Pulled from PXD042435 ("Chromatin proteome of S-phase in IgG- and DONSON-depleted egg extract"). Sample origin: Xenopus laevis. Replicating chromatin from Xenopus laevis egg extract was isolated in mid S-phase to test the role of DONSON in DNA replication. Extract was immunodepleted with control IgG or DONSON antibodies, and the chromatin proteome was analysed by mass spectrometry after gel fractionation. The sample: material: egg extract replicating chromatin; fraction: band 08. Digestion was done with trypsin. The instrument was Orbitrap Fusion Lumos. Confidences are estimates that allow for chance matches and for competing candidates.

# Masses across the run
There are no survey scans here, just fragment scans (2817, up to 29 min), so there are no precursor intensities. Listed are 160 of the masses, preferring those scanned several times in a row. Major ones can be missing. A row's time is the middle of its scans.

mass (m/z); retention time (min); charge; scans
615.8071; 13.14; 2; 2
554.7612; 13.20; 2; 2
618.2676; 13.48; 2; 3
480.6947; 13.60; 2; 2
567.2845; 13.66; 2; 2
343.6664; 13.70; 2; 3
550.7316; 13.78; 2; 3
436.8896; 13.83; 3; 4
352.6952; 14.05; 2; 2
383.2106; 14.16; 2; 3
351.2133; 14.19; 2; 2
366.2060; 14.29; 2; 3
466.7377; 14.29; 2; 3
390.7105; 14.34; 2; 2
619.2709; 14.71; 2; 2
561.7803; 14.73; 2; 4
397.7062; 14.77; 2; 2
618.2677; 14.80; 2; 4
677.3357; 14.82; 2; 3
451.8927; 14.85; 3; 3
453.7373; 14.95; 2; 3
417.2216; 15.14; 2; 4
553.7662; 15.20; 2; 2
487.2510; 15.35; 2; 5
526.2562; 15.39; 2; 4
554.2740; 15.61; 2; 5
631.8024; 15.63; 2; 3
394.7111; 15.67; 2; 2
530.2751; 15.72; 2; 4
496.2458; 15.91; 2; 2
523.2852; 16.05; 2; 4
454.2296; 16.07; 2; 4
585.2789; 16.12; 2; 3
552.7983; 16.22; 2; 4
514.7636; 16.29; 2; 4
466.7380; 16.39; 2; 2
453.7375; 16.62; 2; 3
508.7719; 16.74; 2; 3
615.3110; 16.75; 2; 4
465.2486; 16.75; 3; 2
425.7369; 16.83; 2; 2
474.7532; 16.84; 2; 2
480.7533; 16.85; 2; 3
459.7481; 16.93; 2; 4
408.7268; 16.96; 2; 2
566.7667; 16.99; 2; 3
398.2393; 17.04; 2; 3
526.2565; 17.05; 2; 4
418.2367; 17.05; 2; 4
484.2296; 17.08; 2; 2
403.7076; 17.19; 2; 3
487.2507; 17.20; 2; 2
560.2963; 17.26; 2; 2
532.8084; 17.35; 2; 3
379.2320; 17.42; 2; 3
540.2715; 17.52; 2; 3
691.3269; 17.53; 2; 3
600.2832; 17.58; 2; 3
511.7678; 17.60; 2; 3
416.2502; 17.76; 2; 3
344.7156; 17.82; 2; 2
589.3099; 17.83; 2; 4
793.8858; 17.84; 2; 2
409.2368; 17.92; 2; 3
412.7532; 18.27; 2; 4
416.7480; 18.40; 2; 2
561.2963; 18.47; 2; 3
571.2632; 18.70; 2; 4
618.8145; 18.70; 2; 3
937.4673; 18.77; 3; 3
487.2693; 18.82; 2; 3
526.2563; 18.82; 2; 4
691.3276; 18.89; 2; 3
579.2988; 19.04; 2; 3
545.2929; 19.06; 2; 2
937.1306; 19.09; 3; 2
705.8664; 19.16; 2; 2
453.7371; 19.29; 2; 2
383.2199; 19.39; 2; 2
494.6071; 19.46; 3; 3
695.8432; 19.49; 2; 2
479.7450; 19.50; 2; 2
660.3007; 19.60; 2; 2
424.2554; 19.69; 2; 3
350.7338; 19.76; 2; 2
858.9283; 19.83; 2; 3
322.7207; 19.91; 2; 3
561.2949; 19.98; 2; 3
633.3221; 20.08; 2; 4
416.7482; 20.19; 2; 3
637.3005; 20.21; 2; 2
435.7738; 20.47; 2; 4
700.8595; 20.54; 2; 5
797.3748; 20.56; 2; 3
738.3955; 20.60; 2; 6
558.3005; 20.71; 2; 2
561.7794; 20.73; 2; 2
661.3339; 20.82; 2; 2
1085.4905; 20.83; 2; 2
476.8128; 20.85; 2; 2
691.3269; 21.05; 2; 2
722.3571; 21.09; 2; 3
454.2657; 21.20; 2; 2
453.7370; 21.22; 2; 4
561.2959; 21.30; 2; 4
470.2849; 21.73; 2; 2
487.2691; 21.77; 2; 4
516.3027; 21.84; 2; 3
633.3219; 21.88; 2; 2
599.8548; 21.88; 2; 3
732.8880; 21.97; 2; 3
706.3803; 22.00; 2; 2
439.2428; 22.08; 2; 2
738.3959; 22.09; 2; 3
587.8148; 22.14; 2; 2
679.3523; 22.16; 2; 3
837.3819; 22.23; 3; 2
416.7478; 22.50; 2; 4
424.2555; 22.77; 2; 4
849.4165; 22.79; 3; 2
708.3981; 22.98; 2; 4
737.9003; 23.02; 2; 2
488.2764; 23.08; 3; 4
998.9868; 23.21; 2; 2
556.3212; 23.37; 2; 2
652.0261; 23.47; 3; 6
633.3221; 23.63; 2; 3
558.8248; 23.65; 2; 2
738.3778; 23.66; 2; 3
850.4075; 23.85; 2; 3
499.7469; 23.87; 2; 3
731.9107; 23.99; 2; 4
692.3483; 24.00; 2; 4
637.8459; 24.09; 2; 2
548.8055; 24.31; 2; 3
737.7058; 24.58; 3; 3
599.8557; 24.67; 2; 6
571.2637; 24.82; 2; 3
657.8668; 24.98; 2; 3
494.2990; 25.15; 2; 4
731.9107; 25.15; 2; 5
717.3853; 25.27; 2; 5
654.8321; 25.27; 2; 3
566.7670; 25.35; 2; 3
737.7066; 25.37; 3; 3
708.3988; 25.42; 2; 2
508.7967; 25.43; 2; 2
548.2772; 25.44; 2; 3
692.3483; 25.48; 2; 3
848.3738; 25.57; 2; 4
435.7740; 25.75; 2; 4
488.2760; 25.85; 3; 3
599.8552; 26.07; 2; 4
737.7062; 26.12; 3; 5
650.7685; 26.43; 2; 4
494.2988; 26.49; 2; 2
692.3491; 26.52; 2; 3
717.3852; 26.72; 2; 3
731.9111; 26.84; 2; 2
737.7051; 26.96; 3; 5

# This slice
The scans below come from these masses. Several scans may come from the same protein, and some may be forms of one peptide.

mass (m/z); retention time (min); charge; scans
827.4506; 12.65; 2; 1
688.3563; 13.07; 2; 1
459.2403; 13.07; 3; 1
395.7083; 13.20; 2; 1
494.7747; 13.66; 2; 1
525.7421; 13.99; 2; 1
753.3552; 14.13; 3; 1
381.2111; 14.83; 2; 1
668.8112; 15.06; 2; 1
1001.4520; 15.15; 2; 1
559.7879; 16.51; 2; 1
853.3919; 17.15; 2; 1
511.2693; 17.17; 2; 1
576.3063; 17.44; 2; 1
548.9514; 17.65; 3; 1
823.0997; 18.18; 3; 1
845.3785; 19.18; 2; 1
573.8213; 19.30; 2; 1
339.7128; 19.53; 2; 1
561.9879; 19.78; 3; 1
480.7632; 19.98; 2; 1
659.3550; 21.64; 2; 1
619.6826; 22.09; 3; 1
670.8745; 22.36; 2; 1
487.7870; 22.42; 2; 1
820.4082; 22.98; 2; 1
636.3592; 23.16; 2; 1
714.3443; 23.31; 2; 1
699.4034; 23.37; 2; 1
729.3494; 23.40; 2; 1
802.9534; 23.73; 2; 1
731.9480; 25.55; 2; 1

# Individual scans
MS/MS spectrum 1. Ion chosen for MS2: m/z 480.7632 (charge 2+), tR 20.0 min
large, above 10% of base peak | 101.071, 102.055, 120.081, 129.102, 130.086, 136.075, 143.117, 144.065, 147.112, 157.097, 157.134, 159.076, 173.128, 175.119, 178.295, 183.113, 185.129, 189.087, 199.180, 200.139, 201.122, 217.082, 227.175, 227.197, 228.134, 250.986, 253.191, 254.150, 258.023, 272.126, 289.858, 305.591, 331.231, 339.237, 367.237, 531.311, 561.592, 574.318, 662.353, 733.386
Likeliest peptide: GGIAMAEALK
Estimated probability: 99%
Fragment ions: [(129.102, "y(1)-H2O"), (228.134, "b(3)"), (147.112, "y(1)"), (130.086, "y(1)-NH3"), (200.139, "a(3)"), (733.386, "y(7)"), (662.353, "y(6)"), (102.055, "immonium E"), (331.231, "y(3)"), (531.311, "y(5)")]

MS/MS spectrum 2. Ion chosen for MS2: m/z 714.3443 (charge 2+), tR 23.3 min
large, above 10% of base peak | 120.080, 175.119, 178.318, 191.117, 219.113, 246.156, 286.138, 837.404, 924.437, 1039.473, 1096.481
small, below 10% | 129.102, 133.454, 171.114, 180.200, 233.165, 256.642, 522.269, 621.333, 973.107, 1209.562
Likeliest peptide: AFLGDSTDVFEAR
Estimated probability: 99%
Fragment ions: [(219.113, "b(2)"), (191.117, "a(2)"), (120.080, "immonium F"), (1096.481, "y(10)"), (246.156, "y(2)"), (924.437, "y(8)"), (286.138, "int(LGD)"), (1039.473, "y(9)"), (175.119, "y(1)"), (837.404, "y(7)"), (621.333, "y(5)"), (1209.562, "y(11)"), (522.269, "y(4)")]

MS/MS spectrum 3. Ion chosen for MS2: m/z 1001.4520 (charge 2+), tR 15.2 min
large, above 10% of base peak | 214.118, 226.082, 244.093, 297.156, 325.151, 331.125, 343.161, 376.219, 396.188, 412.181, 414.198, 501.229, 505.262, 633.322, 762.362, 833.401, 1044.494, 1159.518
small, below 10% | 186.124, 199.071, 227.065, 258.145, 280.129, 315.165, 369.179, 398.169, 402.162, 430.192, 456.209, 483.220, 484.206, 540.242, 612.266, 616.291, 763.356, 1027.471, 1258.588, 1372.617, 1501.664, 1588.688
Likeliest peptide: ENVASENVDPNAEQETQK
Estimated probability: 99%
Fragment ions: [(244.093, "b(2)"), (1044.494, "y(9)"), (325.151, "b(3)-H2O"), (343.161, "b(3)"), (226.082, "b(2)-H2O"), (1159.518, "y(10)"), (396.188, "b(4)-H2O"), (376.219, "y(3)"), (505.262, "y(4)"), (414.198, "b(4)"), (633.322, "y(5)"), (331.125, "int(SEN)"), (501.229, "b(5)"), (762.362, "y(6)"), (833.401, "y(7)"), (214.118, "int(NV)"), (412.181, "int(PNAE)"), (616.291, "y(5)-NH3"), (258.145, "y(2)-NH3"), (430.192, "int(SENV)"), (1372.617, "y(12)"), (1588.688, "y(14)"), (402.162, "int(ASEN)"), (483.220, "b(5)-H2O"), (484.206, "b(5)-NH3"), (1258.588, "y(11)"), (1027.471, "y(9)-NH3"), (315.165, "a(3)"), (612.266, "b(6)-H2O"), (398.169, "int(DPNA)"), (540.242, "int(PNAEQ)"), (186.124, "int(NV-CO)"), (227.065, "b(2)-NH3"), (1501.664, "y(13)")]

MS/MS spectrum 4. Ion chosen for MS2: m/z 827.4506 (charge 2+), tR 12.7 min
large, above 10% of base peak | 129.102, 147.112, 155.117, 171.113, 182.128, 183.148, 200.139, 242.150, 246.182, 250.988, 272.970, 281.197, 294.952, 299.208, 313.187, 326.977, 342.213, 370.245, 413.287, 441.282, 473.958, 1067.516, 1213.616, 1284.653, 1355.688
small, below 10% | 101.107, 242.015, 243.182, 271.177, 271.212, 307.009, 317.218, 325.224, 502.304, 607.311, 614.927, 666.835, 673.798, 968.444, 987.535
Likeliest peptide: KAVAAPEGGNKENAAVK
Estimated probability: 99%
Fragment ions: [(441.282, "b(5)"), (1213.616, "y(12)"), (370.245, "b(4)"), (129.102, "y(1)-H2O"), (299.208, "b(3)"), (413.287, "a(5)"), (242.150, "int(AVA)"), (281.197, "b(3)-H2O"), (147.112, "y(1)"), (1355.688, "y(14)"), (246.182, "y(2)"), (313.187, "int(AVAA)"), (1284.653, "y(13)"), (171.113, "int(AV)"), (182.128, "b(2)-H2O"), (200.139, "b(2)"), (317.218, "y(3)"), (607.311, "y(12)(2+)"), (271.212, "a(3)"), (101.107, "a(1)")]

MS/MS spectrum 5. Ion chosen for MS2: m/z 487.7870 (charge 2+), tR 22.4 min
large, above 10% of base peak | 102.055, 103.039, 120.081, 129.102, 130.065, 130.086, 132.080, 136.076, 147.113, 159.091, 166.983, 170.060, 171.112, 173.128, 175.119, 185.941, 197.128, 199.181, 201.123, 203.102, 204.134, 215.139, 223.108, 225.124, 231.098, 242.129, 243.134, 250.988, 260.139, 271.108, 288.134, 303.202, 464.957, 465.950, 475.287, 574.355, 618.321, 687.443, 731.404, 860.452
Likeliest peptide: WTLVTAVGK
Estimated probability: 99%
Fragment ions: [(159.091, "immonium W"), (129.102, "y(1)-H2O"), (204.134, "y(2)"), (147.113, "y(1)"), (260.139, "a(2)"), (574.355, "y(6)"), (130.086, "y(1)-NH3"), (687.443, "y(7)"), (303.202, "y(3)"), (475.287, "y(5)"), (288.134, "b(2)")]

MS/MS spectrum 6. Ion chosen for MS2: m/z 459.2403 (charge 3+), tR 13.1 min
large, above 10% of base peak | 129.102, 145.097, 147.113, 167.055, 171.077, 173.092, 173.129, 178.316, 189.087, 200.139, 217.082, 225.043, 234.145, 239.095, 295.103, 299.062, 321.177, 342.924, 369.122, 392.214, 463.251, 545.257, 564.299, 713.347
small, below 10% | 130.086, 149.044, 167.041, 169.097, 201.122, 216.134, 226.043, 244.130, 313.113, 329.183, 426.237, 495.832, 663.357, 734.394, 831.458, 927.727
Likeliest peptide: TDAKEPAVTAASSK
Estimated probability: 99%
Fragment ions: [(564.299, "y(6)"), (129.102, "y(1)-H2O"), (392.214, "y(4)"), (463.251, "y(5)"), (321.177, "y(3)"), (217.082, "b(2)"), (713.347, "b(7)"), (234.145, "y(2)"), (147.113, "y(1)"), (189.087, "a(2)"), (545.257, "b(5)"), (426.237, "int(AKEP)"), (130.086, "y(1)-NH3"), (329.183, "int(AKE)"), (831.458, "y(9)"), (216.134, "y(2)-H2O"), (244.130, "int(TAA)")]

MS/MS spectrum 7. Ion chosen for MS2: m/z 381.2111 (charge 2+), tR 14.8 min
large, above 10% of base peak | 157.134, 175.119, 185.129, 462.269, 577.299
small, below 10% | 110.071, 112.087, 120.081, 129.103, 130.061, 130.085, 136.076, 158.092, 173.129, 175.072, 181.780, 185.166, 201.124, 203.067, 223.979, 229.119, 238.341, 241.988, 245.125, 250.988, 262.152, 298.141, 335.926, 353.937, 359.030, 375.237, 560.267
Likeliest peptide: ALDSLSR
Estimated probability: 65%
Not ruled out: ALDSSLR, 30%
Different peptides fit this precursor.
Fragment ions (first sequence): [(157.134, "a(2)"), (577.299, "y(5)"), (185.129, "b(2)"), (175.119, "y(1)"), (462.269, "y(4)"), (245.125, "y(2)-NH3"), (201.124, "int(SL)"), (262.152, "y(2)"), (229.119, "int(LD)"), (158.092, "y(1)-NH3"), (203.067, "int(DS)"), (375.237, "y(3)"), (173.129, "int(SL-CO)"), (560.267, "y(5)-NH3"), (112.087, "immonium R-NH3"), (175.072, "int(DS-CO)")]

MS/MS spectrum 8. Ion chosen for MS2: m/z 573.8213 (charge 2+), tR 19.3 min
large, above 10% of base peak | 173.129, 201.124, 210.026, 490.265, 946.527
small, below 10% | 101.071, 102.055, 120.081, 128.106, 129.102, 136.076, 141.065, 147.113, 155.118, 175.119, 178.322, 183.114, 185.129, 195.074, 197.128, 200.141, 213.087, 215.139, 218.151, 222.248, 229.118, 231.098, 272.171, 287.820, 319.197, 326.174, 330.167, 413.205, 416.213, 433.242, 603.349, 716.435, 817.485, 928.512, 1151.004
Likeliest peptide: TVETLLGNTAK
Estimated probability: 99%
Fragment ions: [(173.129, "a(2)"), (201.124, "b(2)"), (946.527, "y(9)"), (490.265, "y(5)"), (603.349, "y(6)"), (129.102, "y(1)-H2O"), (817.485, "y(8)"), (330.167, "b(3)"), (147.113, "y(1)"), (213.087, "int(ET-H2O)"), (928.512, "y(9)-H2O"), (319.197, "y(3)"), (197.128, "int(TL-H2O)"), (229.118, "int(VE)"), (413.205, "b(4)-H2O"), (183.114, "b(2)-H2O"), (231.098, "int(ET)"), (102.055, "immonium E"), (716.435, "y(7)"), (218.151, "y(2)"), (215.139, "int(TL)"), (433.242, "y(4)"), (416.213, "y(4)-NH3"), (200.141, "y(2)-H2O")]

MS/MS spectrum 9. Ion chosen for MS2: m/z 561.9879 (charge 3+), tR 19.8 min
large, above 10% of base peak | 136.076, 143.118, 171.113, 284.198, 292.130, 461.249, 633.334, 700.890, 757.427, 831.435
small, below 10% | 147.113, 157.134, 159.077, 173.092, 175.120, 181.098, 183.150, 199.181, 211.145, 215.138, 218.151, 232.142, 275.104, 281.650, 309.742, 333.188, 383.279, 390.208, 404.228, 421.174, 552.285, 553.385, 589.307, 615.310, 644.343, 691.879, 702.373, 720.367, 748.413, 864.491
Likeliest peptide: GILIRPLNSSATGATGR
Estimated probability: 99%
Fragment ions: [(143.118, "a(2)"), (461.249, "y(5)"), (171.113, "b(2)"), (757.427, "y(15)(2+)"), (284.198, "b(3)"), (633.334, "y(7)"), (700.890, "y(14)(2+)"), (404.228, "y(4)"), (720.367, "y(8)"), (333.188, "y(3)"), (175.120, "y(1)"), (644.343, "y(13)(2+)"), (173.092, "int(AT)"), (159.077, "int(SA)"), (383.279, "int(LIR)"), (183.150, "int(PL-CO)"), (232.142, "y(2)"), (691.879, "y(14)-H2O(2+)"), (553.385, "b(5)"), (281.650, "y(6)(2+)"), (748.413, "y(15)-H2O(2+)"), (211.145, "int(PL)")]

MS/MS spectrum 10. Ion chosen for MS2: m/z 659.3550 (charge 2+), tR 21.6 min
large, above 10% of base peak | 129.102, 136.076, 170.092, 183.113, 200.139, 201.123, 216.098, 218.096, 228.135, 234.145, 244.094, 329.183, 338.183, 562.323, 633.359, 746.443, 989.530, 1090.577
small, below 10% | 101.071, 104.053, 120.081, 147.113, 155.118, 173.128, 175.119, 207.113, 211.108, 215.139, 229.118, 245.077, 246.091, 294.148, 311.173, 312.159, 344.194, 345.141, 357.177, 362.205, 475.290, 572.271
Likeliest peptide: NLTNEIASLQSK
Estimated probability: 99%
Fragment ions: [(200.139, "a(2)"), (228.135, "b(2)"), (201.123, "int(SL)"), (633.359, "y(6)"), (1090.577, "y(10)"), (129.102, "y(1)-H2O"), (183.113, "int(SL-H2O)"), (244.094, "int(NE)"), (234.145, "y(2)"), (562.323, "y(5)"), (746.443, "y(7)"), (329.183, "b(3)"), (216.098, "int(TN)"), (989.530, "y(9)"), (147.113, "y(1)"), (362.205, "y(3)"), (345.141, "int(TNE)"), (101.071, "immonium Q"), (311.173, "b(3)-H2O"), (475.290, "y(4)"), (572.271, "b(5)"), (211.108, "b(2)-NH3"), (344.194, "y(3)-H2O"), (312.159, "b(3)-NH3"), (357.177, "int(NEI)"), (173.128, "int(SL-CO)"), (215.139, "int(LT)")]

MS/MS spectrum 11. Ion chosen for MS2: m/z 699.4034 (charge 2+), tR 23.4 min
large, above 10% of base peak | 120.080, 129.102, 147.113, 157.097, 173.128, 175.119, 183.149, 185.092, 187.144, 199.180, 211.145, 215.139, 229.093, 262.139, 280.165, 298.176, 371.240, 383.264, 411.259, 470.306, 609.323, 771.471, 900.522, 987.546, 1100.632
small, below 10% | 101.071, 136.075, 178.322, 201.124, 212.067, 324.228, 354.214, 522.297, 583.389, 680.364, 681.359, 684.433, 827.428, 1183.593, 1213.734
Likeliest peptide: SPLLSESTIVPVR
Estimated probability: 99%
Fragment ions: [(187.144, "int(TI-CO)"), (298.176, "b(3)"), (185.092, "b(2)"), (987.546, "y(9)"), (371.240, "y(3)"), (157.097, "a(2)"), (215.139, "int(TI)"), (175.119, "y(1)"), (411.259, "b(4)"), (1100.632, "y(10)"), (609.323, "b(6)-H2O"), (383.264, "a(4)"), (771.471, "y(7)"), (900.522, "y(8)"), (470.306, "y(4)"), (280.165, "b(3)-H2O"), (211.145, "int(PL)"), (183.149, "int(PL-CO)"), (173.128, "int(LS-CO)"), (201.124, "int(LS)"), (684.433, "y(6)"), (583.389, "y(5)"), (324.228, "int(PLL)"), (354.214, "y(3)-NH3")]

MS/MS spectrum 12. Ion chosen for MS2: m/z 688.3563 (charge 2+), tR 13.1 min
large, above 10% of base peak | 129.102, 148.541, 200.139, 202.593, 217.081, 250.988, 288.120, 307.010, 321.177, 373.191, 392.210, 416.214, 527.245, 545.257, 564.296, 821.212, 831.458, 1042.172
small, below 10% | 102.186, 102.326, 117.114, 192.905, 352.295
Same neutral mass as scan 6, in a different charge state and at about the same time. Shared peaks include scan 6's b(2), b(5), y(3), y(4), y(6) and y(9).
Likeliest peptide: TDAKEPAVTAASSK
Estimated probability: 99%
Fragment ions: [(129.102, "y(1)-H2O"), (200.139, "int(AK)"), (831.458, "y(9)"), (545.257, "b(5)"), (217.081, "b(2)"), (321.177, "y(3)"), (564.296, "y(6)"), (392.210, "y(4)"), (527.245, "b(5)-H2O"), (288.120, "b(3)"), (416.214, "b(4)")]

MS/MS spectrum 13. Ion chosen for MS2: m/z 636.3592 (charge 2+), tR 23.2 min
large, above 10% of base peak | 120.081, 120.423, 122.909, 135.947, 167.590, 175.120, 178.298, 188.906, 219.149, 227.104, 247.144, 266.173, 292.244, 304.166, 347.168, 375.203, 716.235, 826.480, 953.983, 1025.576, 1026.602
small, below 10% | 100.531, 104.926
Likeliest peptide: VFGAAPLENVVR
Estimated probability: 85%
Fragment ions: [(826.480, "y(7)"), (219.149, "a(2)"), (120.081, "immonium F"), (304.166, "b(3)"), (247.144, "b(2)"), (375.203, "b(4)"), (1025.576, "y(10)"), (175.120, "y(1)")]

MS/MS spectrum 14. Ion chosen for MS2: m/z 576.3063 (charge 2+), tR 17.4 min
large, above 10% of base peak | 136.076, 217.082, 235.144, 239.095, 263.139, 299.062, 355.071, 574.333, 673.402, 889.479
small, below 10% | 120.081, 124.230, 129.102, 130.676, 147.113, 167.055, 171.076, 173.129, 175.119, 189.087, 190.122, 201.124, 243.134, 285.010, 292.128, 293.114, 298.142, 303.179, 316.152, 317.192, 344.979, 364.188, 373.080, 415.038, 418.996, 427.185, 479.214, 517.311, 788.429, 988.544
Likeliest peptide: YVTDVGTLQR
Estimated probability: 99%
Fragment ions: [(235.144, "a(2)"), (136.076, "immonium Y"), (889.479, "y(8)"), (263.139, "b(2)"), (574.333, "y(5)"), (673.402, "y(6)"), (217.082, "int(TD)"), (175.119, "y(1)"), (788.429, "y(7)"), (316.152, "int(VTD)"), (479.214, "b(4)"), (201.124, "int(VT)"), (517.311, "y(4)"), (303.179, "y(2)"), (364.188, "b(3)"), (189.087, "int(TD-CO)"), (173.129, "int(VT-CO)"), (988.544, "y(9)"), (298.142, "int(VTD-H2O)")]

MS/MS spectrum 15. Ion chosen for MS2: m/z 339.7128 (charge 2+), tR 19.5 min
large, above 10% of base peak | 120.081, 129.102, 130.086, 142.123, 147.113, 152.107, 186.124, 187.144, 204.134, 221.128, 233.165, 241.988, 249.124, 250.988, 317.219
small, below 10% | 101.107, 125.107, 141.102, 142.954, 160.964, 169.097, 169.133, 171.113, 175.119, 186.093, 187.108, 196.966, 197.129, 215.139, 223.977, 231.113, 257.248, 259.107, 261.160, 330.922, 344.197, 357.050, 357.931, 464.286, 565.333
Likeliest peptide: no confident match

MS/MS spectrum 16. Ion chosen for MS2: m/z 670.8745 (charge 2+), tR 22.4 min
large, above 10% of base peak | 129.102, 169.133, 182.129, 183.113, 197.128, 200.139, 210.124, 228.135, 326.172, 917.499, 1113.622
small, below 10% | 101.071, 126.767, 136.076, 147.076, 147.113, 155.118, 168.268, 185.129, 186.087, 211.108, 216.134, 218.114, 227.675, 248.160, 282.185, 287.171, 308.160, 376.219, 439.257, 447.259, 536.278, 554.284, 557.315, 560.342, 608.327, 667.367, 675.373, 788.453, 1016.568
Likeliest peptide: QVPVELDLAQTK
Estimated probability: 99%
Fragment ions: [(200.139, "a(2)"), (169.133, "int(VP-CO)"), (1113.622, "y(10)"), (228.135, "b(2)"), (197.128, "int(VP)"), (210.124, "b(2)-H2O"), (326.172, "int(PVE)"), (129.102, "y(1)-H2O"), (917.499, "y(8)"), (560.342, "y(5)"), (557.315, "y(10)(2+)"), (248.160, "y(2)"), (447.259, "y(4)"), (1016.568, "y(9)"), (211.108, "b(2)-NH3"), (101.071, "a(1)"), (147.113, "y(1)"), (554.284, "int(PVELD)"), (788.453, "y(7)"), (376.219, "y(3)"), (308.160, "b(3)-NH3"), (439.257, "int(PVEL)"), (675.373, "y(6)"), (667.367, "int(PVELDL)"), (536.278, "b(5)-NH3"), (185.129, "int(LA)")]

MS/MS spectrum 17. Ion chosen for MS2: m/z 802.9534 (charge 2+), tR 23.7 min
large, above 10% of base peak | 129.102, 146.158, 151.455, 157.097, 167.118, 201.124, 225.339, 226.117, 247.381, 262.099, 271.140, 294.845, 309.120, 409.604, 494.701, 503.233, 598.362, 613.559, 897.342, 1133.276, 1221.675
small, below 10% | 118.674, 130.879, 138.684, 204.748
Likeliest peptide: GVNLPGAAVDLPAVSPK
Estimated probability: 90%
Fragment ions: [(271.140, "b(3)"), (1221.675, "y(13)"), (157.097, "b(2)"), (129.102, "a(2)"), (598.362, "y(6)"), (226.117, "int(PGA)")]

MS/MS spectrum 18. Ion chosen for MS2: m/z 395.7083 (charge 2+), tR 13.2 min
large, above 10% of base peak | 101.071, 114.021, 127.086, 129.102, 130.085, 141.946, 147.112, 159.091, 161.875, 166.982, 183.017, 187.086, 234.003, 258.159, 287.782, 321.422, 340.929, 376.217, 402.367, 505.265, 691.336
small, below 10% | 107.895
Likeliest peptide: no reliable match

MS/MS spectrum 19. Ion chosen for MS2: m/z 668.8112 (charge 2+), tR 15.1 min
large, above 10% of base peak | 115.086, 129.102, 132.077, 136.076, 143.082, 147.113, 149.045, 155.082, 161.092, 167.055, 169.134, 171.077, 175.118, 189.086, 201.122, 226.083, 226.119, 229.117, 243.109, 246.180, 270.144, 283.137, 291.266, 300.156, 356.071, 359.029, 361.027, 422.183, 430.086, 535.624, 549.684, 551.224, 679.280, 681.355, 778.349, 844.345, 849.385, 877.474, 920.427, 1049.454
Likeliest peptide: STVEAAVQEC(cam)SR
Estimated probability: 99%
Fragment ions: [(270.144, "b(3)-H2O"), (920.427, "y(8)"), (849.385, "y(7)"), (189.086, "b(2)"), (778.349, "y(6)"), (229.117, "int(VE)"), (679.280, "y(5)"), (171.077, "b(2)-H2O"), (161.092, "a(2)"), (115.086, "int(AA-CO)"), (551.224, "y(4)"), (300.156, "int(VEA)"), (422.183, "y(3)"), (201.122, "int(TV)"), (175.118, "y(1)"), (143.082, "int(AA)")]

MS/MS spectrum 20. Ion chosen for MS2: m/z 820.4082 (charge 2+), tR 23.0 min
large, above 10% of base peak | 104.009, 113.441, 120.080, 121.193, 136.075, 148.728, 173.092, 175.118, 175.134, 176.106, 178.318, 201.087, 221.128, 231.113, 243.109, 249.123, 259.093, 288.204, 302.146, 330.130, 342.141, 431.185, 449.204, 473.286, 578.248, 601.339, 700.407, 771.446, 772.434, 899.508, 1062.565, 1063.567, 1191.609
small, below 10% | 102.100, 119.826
Likeliest peptide: FTAEEYQAVQNALR
Estimated probability: 99%
Fragment ions: [(231.113, "b(2)-H2O"), (771.446, "y(7)"), (120.080, "immonium F"), (302.146, "b(3)-H2O"), (221.128, "a(2)"), (899.508, "y(8)"), (700.407, "y(6)"), (175.118, "y(1)"), (601.339, "y(5)"), (201.087, "int(AE)"), (249.123, "b(2)"), (1063.567, "y(9) iso1"), (330.130, "int(AEE)"), (1062.565, "y(9)"), (173.092, "int(TA)"), (259.093, "int(EE)"), (1191.609, "y(10)"), (288.204, "y(2)"), (431.185, "b(4)-H2O"), (578.248, "b(5)"), (136.075, "immonium Y"), (449.204, "b(4)"), (473.286, "y(4)"), (243.109, "int(QN)")]

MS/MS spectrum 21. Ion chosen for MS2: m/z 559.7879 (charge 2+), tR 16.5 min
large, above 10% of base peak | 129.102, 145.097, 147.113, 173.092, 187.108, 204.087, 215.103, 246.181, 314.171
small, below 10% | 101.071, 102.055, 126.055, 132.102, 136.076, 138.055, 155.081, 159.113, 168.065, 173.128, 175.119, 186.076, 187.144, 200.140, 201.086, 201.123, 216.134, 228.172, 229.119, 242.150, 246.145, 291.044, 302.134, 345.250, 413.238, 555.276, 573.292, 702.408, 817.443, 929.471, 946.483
Likeliest peptide: TAEDSKLQNL
Estimated probability: 99%
Fragment ions: [(145.097, "a(2)"), (173.092, "b(2)"), (229.119, "y(2)-NH3"), (246.145, "y(2)"), (101.071, "immonium Q"), (946.483, "y(8)"), (132.102, "y(1)"), (102.055, "immonium E"), (201.086, "int(AE)"), (817.443, "y(7)"), (302.134, "b(3)"), (242.150, "int(LQ)"), (155.081, "b(2)-H2O"), (216.134, "int(SK)"), (702.408, "y(6)")]

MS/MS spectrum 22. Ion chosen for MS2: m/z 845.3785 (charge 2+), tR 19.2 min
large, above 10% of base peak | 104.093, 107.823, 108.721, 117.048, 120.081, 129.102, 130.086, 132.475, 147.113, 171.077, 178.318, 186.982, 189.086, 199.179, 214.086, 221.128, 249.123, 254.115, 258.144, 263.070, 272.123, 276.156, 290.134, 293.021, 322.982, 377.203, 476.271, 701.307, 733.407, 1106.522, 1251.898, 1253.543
Likeliest peptide: STTFM(ox)DEEGSIVTEK
Estimated probability: 99%
Fragment ions: [(272.123, "b(3)-H2O"), (377.203, "y(3)"), (147.113, "y(1)"), (476.271, "y(4)"), (733.407, "y(7)"), (221.128, "int(TF-CO)"), (129.102, "y(1)-H2O"), (1106.522, "y(10)"), (189.086, "b(2)"), (258.144, "y(2)-H2O"), (120.081, "immonium F"), (276.156, "y(2)"), (290.134, "b(3)"), (263.070, "int(M(ox)D)"), (249.123, "int(TF)"), (171.077, "b(2)-H2O"), (130.086, "y(1)-NH3")]

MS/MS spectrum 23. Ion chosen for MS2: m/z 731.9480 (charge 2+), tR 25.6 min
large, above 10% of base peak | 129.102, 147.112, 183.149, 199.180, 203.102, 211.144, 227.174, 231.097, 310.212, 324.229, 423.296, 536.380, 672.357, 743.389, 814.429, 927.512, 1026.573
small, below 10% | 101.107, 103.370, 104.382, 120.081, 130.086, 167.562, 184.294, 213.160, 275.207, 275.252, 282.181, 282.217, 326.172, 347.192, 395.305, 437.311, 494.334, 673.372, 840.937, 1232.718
Likeliest peptide: LLPLVLAAPLDAEK
Estimated probability: 99%
Fragment ions: [(310.212, "int(PLV)"), (672.357, "y(6)"), (814.429, "y(8)"), (927.512, "y(9)"), (743.389, "y(7)"), (1026.573, "y(10)"), (199.180, "a(2)"), (423.296, "int(LPLV)"), (147.112, "y(1)"), (129.102, "y(1)-H2O"), (227.174, "b(2)"), (536.380, "b(5)"), (324.229, "b(3)"), (494.334, "int(PLVLA)"), (437.311, "b(4)"), (347.192, "y(3)"), (326.172, "int(PLD)"), (282.181, "int(APL)"), (130.086, "y(1)-NH3"), (101.107, "immonium K")]

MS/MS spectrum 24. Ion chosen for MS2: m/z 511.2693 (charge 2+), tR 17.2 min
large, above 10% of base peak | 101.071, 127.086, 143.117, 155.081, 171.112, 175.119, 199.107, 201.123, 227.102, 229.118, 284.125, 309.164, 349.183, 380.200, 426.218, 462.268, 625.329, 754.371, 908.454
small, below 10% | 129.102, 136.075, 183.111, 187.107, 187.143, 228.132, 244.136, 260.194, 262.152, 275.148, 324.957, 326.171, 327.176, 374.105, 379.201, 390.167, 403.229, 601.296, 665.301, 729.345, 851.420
Likeliest peptide: LGPEYISSR
Estimated probability: 99%
Fragment ions: [(625.329, "y(5)"), (349.183, "y(3)"), (462.268, "y(4)"), (754.371, "y(6)"), (175.119, "y(1)"), (426.218, "y(7)(2+)"), (171.112, "b(2)"), (908.454, "y(8)"), (284.125, "int(GPE)"), (143.117, "a(2)"), (851.420, "y(7)"), (262.152, "y(2)"), (390.167, "int(PEY)"), (244.136, "y(2)-H2O"), (136.075, "immonium Y"), (379.201, "b(4)-H2O")]

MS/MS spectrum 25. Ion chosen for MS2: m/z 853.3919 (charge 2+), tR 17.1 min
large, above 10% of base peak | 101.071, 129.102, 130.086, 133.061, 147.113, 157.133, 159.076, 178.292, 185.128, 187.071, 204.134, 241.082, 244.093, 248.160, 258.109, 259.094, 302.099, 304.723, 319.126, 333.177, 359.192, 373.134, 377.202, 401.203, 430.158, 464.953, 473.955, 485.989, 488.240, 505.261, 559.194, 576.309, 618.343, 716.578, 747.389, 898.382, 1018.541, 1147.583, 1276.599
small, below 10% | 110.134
Likeliest peptide: GEDQEEGTLEIQETK
Estimated probability: 99%
Fragment ions: [(187.071, "b(2)"), (244.093, "int(DQ)"), (248.160, "y(2)"), (505.261, "y(4)"), (1147.583, "y(10)"), (147.113, "y(1)"), (1018.541, "y(9)"), (618.343, "y(5)"), (241.082, "int(EE-H2O)"), (377.202, "y(3)"), (747.389, "y(6)"), (159.076, "a(2)"), (302.099, "b(3)"), (129.102, "y(1)-H2O"), (359.192, "y(3)-H2O"), (373.134, "int(EDQ)"), (559.194, "b(5)"), (401.203, "int(EGTL)"), (430.158, "b(4)"), (259.094, "int(EE)"), (258.109, "int(QE)"), (101.071, "immonium Q"), (130.086, "y(1)-NH3")]

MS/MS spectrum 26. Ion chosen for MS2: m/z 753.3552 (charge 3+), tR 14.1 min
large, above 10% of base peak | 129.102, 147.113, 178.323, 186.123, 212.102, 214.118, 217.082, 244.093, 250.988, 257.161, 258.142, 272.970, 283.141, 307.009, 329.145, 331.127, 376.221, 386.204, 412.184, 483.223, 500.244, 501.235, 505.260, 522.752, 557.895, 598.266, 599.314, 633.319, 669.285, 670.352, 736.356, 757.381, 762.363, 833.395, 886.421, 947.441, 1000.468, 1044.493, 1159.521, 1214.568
Against scan 3, the neutral mass is about 256.15 Da heavier. Recurring here: scan 3's y(3), y(4), y(5), y(6), y(7), y(9) and y(10). Moved by the same mass: that scan's b(2) to 500.244 (b(5) here), b(3) to 599.314 (b(6) here), b(4) to 670.352 (b(7) here), b(5) to 757.381 (b(8) here).
Likeliest peptide: AGKENVASENVDPNAEQETQK
Estimated probability: 99%
Fragment ions: [(1044.493, "y(9)"), (212.102, "int(PN)"), (599.314, "b(6)"), (522.752, "y(9)(2+)"), (129.102, "y(1)-H2O"), (670.352, "b(7)"), (833.395, "y(7)"), (1000.468, "b(10)"), (186.123, "int(GK)"), (762.363, "y(6)"), (1159.521, "y(10)"), (214.118, "int(NV)"), (376.221, "y(3)"), (257.161, "b(3)"), (505.260, "y(4)"), (947.441, "y(8)"), (331.127, "int(SEN)"), (147.113, "y(1)"), (244.093, "int(EN)"), (633.319, "y(5)"), (1214.568, "b(12)"), (483.223, "b(5)-NH3"), (329.145, "int(NVD)"), (412.184, "int(PNAE)"), (500.244, "b(5)"), (283.141, "int(PNA)"), (386.204, "b(4)"), (886.421, "b(9)"), (669.285, "int(PNAEQE)"), (217.082, "int(SE)"), (757.381, "b(8)"), (258.142, "y(2)-NH3")]

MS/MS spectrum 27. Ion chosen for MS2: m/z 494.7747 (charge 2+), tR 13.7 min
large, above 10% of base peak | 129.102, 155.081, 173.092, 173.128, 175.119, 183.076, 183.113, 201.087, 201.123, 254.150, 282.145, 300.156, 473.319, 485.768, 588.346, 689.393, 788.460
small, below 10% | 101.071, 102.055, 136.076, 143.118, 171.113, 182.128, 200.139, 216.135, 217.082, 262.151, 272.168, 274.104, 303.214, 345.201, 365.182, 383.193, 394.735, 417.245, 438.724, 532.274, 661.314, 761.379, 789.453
Likeliest peptide: EAVTDGLKR
Estimated probability: 99%
Fragment ions: [(201.087, "b(2)"), (689.393, "y(6)"), (173.092, "a(2)"), (175.119, "y(1)"), (473.319, "y(4)"), (183.076, "b(2)-H2O"), (588.346, "y(5)"), (282.145, "b(3)-H2O"), (201.123, "int(VT)"), (485.768, "p-H2O(2+)"), (788.460, "y(7)"), (173.128, "int(VT-CO)"), (183.113, "int(VT-H2O)"), (300.156, "b(3)"), (383.193, "b(4)-H2O"), (345.201, "y(6)(2+)"), (102.055, "a(1)"), (394.735, "y(7)(2+)"), (143.118, "int(AV-CO)"), (303.214, "y(2)"), (171.113, "int(AV)"), (217.082, "int(TD)"), (274.104, "int(TDG)")]

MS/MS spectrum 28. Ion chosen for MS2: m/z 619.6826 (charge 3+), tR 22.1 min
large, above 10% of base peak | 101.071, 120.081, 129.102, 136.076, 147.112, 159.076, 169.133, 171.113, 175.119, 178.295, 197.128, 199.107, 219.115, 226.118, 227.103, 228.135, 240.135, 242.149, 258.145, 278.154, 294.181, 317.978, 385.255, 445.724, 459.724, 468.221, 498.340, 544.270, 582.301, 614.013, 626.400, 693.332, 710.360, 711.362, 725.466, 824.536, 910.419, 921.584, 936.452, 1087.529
Likeliest peptide: QAERPQPEPVVQLPLR
Estimated probability: 99%
Fragment ions: [(921.584, "y(8)"), (693.332, "b(6)-NH3"), (725.466, "y(6)"), (227.103, "int(PE)"), (626.400, "y(5)"), (197.128, "int(PV)"), (169.133, "int(PV-CO)"), (459.724, "b(8)-H2O(2+)"), (199.107, "int(PE-CO)"), (385.255, "y(3)"), (936.452, "b(8)"), (498.340, "y(4)"), (468.221, "b(4)-NH3"), (226.118, "int(PQ)"), (242.149, "int(QL)"), (824.536, "y(7)"), (614.013, "p-NH3(3+)"), (175.119, "y(1)"), (228.135, "int(VQ)"), (101.071, "a(1)"), (582.301, "b(5)"), (710.360, "b(6)")]

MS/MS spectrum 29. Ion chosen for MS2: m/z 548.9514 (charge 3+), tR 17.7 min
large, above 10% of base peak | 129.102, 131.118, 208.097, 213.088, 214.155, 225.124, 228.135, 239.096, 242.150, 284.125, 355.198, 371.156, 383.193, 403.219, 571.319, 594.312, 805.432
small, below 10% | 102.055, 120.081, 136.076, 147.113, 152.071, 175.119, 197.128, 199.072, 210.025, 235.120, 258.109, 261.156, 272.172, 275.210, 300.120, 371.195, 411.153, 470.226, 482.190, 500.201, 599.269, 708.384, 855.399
Likeliest peptide: LQESPDAVPHGELPR
Estimated probability: 99%
Fragment ions: [(805.432, "y(7)"), (242.150, "b(2)"), (284.125, "int(PDA)"), (225.124, "b(2)-NH3"), (383.193, "int(PDAV)"), (213.088, "int(PD)"), (403.219, "y(7)(2+)"), (571.319, "y(5)"), (214.155, "a(2)"), (594.312, "y(11)(2+)"), (371.156, "int(SPDA)"), (272.172, "y(2)"), (258.109, "int(QE)"), (371.195, "b(3)"), (175.119, "y(1)"), (235.120, "int(PH)"), (708.384, "y(6)"), (300.120, "int(SPD)"), (197.128, "int(VP)"), (102.055, "immonium E")]

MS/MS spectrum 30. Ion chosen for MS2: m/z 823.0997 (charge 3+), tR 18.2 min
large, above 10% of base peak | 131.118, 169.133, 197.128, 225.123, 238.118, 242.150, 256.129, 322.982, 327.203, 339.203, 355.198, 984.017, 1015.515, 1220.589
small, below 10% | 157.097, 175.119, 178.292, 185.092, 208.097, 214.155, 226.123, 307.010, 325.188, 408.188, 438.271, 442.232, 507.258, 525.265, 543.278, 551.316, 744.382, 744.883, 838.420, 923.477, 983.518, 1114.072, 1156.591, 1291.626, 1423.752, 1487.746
Likeliest peptide: IQPVPSAVSTPVAPHGQHQM(ox)LTR
Estimated probability: 90%
Fragment ions: [(242.150, "b(2)"), (169.133, "int(PV-CO)"), (355.198, "int(VPSA)"), (197.128, "int(PV)"), (225.123, "b(2)-NH3"), (256.129, "int(PSA)"), (1015.515, "y(19)(2+)"), (238.118, "int(PSA-H2O)"), (984.017, "y(19)-CH4SO(2+) iso1"), (1220.589, "y(10)"), (339.203, "b(3)"), (1487.746, "y(13)"), (744.883, "y(13)(2+) iso1"), (744.382, "y(13)(2+)"), (1156.591, "y(10)-CH4SO"), (185.092, "int(PS)"), (175.119, "y(1)"), (1423.752, "y(13)-CH4SO"), (214.155, "a(2)"), (983.518, "y(19)-CH4SO(2+)"), (838.420, "y(15)(2+)"), (923.477, "y(17)(2+)"), (438.271, "b(4)"), (1291.626, "y(11)"), (551.316, "int(PVPSAV)"), (543.278, "int(PSAVST)"), (157.097, "int(PS-CO)"), (442.232, "int(PSAVS)"), (325.188, "int(QPV)")]

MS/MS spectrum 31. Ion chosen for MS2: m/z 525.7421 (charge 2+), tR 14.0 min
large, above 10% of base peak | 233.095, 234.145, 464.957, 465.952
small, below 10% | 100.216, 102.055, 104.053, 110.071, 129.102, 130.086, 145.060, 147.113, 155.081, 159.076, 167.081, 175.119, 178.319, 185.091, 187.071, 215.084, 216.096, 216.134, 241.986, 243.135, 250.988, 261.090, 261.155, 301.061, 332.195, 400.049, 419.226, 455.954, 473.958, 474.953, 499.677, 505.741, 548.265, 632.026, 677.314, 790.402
Likeliest peptide: EMLEESANK
Estimated probability: 98%
Fragment ions: [(233.095, "a(2)"), (129.102, "y(1)-H2O"), (147.113, "y(1)"), (677.314, "y(6)"), (419.226, "y(4)"), (548.265, "y(5)"), (790.402, "y(7)"), (261.090, "b(2)"), (130.086, "y(1)-NH3"), (102.055, "a(1)"), (261.155, "y(2)"), (332.195, "y(3)"), (104.053, "immonium M")]

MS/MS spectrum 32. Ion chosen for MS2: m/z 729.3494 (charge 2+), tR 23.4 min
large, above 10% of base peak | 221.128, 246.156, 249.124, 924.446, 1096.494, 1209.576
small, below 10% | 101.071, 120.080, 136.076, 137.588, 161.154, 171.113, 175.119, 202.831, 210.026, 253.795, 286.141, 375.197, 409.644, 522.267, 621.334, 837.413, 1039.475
Likeliest peptide: TFLGDSTDVFEAR
Estimated probability: 99%
Fragment ions: [(221.128, "a(2)"), (249.124, "b(2)"), (1096.494, "y(10)"), (924.446, "y(8)"), (246.156, "y(2)"), (1209.576, "y(11)"), (175.119, "y(1)"), (522.267, "y(4)"), (1039.475, "y(9)"), (621.334, "y(5)"), (837.413, "y(7)"), (120.080, "immonium F"), (286.141, "int(LGD)"), (375.197, "y(3)"), (171.113, "int(LG)")]

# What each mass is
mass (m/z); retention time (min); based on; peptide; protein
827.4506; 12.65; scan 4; KAVAAPEGGNKENAAVK; b4
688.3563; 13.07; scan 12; TDAKEPAVTAASSK; DNA polymerase delta subunit 3 (A0A974DRV8)
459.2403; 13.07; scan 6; TDAKEPAVTAASSK; DNA polymerase delta subunit 3 (A0A974DRV8)
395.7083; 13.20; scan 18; no label; -
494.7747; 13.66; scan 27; EAVTDGLKR; rad52.S
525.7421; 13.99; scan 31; EMLEESANK; cdc45
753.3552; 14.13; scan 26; AGKENVASENVDPNAEQETQK; b4
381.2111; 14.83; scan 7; ALDSLSR (uncertain); cdc45, if the peptide is right
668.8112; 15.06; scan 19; STVEAAVQEC(cam)SR; DNA polymerase epsilon subunit (A0A974H840)
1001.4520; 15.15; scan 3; ENVASENVDPNAEQETQK; b4
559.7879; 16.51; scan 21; TAEDSKLQNL; DNA polymerase epsilon subunit (A0A974H840)
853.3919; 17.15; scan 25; GEDQEEGTLEIQETK; rpn1.L
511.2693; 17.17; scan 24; LGPEYISSR; rad52.S
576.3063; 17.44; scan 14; YVTDVGTLQR; cdc45
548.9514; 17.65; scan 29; LQESPDAVPHGELPR; mcm5-a (or a close relative)
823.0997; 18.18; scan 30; IQPVPSAVSTPVAPHGQHQM(ox)LTR; rad52.S
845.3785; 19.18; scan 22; STTFM(ox)DEEGSIVTEK; DNA polymerase delta subunit 3 (A0A974DRV8)
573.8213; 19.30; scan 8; TVETLLGNTAK; DNA polymerase epsilon subunit (A0A974H840)
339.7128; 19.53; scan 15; no label; -
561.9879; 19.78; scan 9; GILIRPLNSSATGATGR; b4
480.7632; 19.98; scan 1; GGIAMAEALK; rangap1.L
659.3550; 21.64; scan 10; NLTNEIASLQSK; rpn1.L
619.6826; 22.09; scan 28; QAERPQPEPVVQLPLR; rad52.S
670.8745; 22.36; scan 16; QVPVELDLAQTK; rad52.S
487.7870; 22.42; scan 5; WTLVTAVGK; Uncharacterized protein LOC108698685 isoform X1 (A0A8J0TJK8)
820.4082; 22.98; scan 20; FTAEEYQAVQNALR; rad52.S
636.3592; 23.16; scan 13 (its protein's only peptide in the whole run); VFGAAPLENVVR; nrf1.S (rests on one peptide)
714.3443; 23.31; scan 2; AFLGDSTDVFEAR; a variant or close relative of Nucleoporin p58/p45 (A0A974HZB8)
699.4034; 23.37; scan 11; SPLLSESTIVPVR; Uncharacterized protein LOC108698685 isoform X1 (A0A8J0TJK8)
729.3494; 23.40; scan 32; TFLGDSTDVFEAR; Nucleoporin p58/p45 (A0A974HZB8)
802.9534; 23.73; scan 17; GVNLPGAAVDLPAVSPK; a variant or close relative of pkm
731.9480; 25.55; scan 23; LLPLVLAAPLDAEK; cdc45

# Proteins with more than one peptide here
- Scans 2 and 32: 2 peptides of Nucleoporin p58/p45 (XELAEV_18013773mg, A0A974HZB8) or of its close relatives.
- Scans 3, 4, 9 and 26: 4 peptides of Protein B4 (b4, P15308). These scans cover residues 5-21, 97-113 and 125-145 of its 273 residues.
- Scans 5 and 11: 2 peptides of Uncharacterized protein LOC108698685 isoform X1 (LOC108698685, A0A8J0TJK8). These scans cover residues 174-186 and 361-369 of its 585 residues.
- Scans 6, 12 and 22: 2 peptides of DNA polymerase delta subunit 3 (XELAEV_18014108mg, A0A974DRV8). These scans cover residues 534-547 and 701-715 of its 779 residues.
- Scans 8, 19 and 21: 3 peptides of DNA polymerase epsilon subunit (XELAEV_18039628mg, A0A974H840). These scans cover residues 107-118, 209-219 and 560-569 of its 569 residues.
- Scans 10 and 25: 2 peptides of Dolichyl-diphosphooligosaccharide--protein glycosyltransferase subunit 1 (rpn1.L, Q7ZXV2). These scans cover residues 78-92 and 513-524 of its 595 residues.
- Scans 14, 23 and 31: 3 peptides of Cell division control protein 45 homolog (cdc45, Q9YHZ6). These scans cover residues 239-248, 343-351 and 489-502 of its 567 residues. Scan 7 may belong here too.
- Scans 16, 20, 24, 27, 28 and 30: 6 peptides of DNA repair protein RAD52 homolog (rad52.S, Q4KLT1). These scans cover residues 28-41, 44-52, 142-150, 178-189, 211-226 and 356-378 of its 429 residues.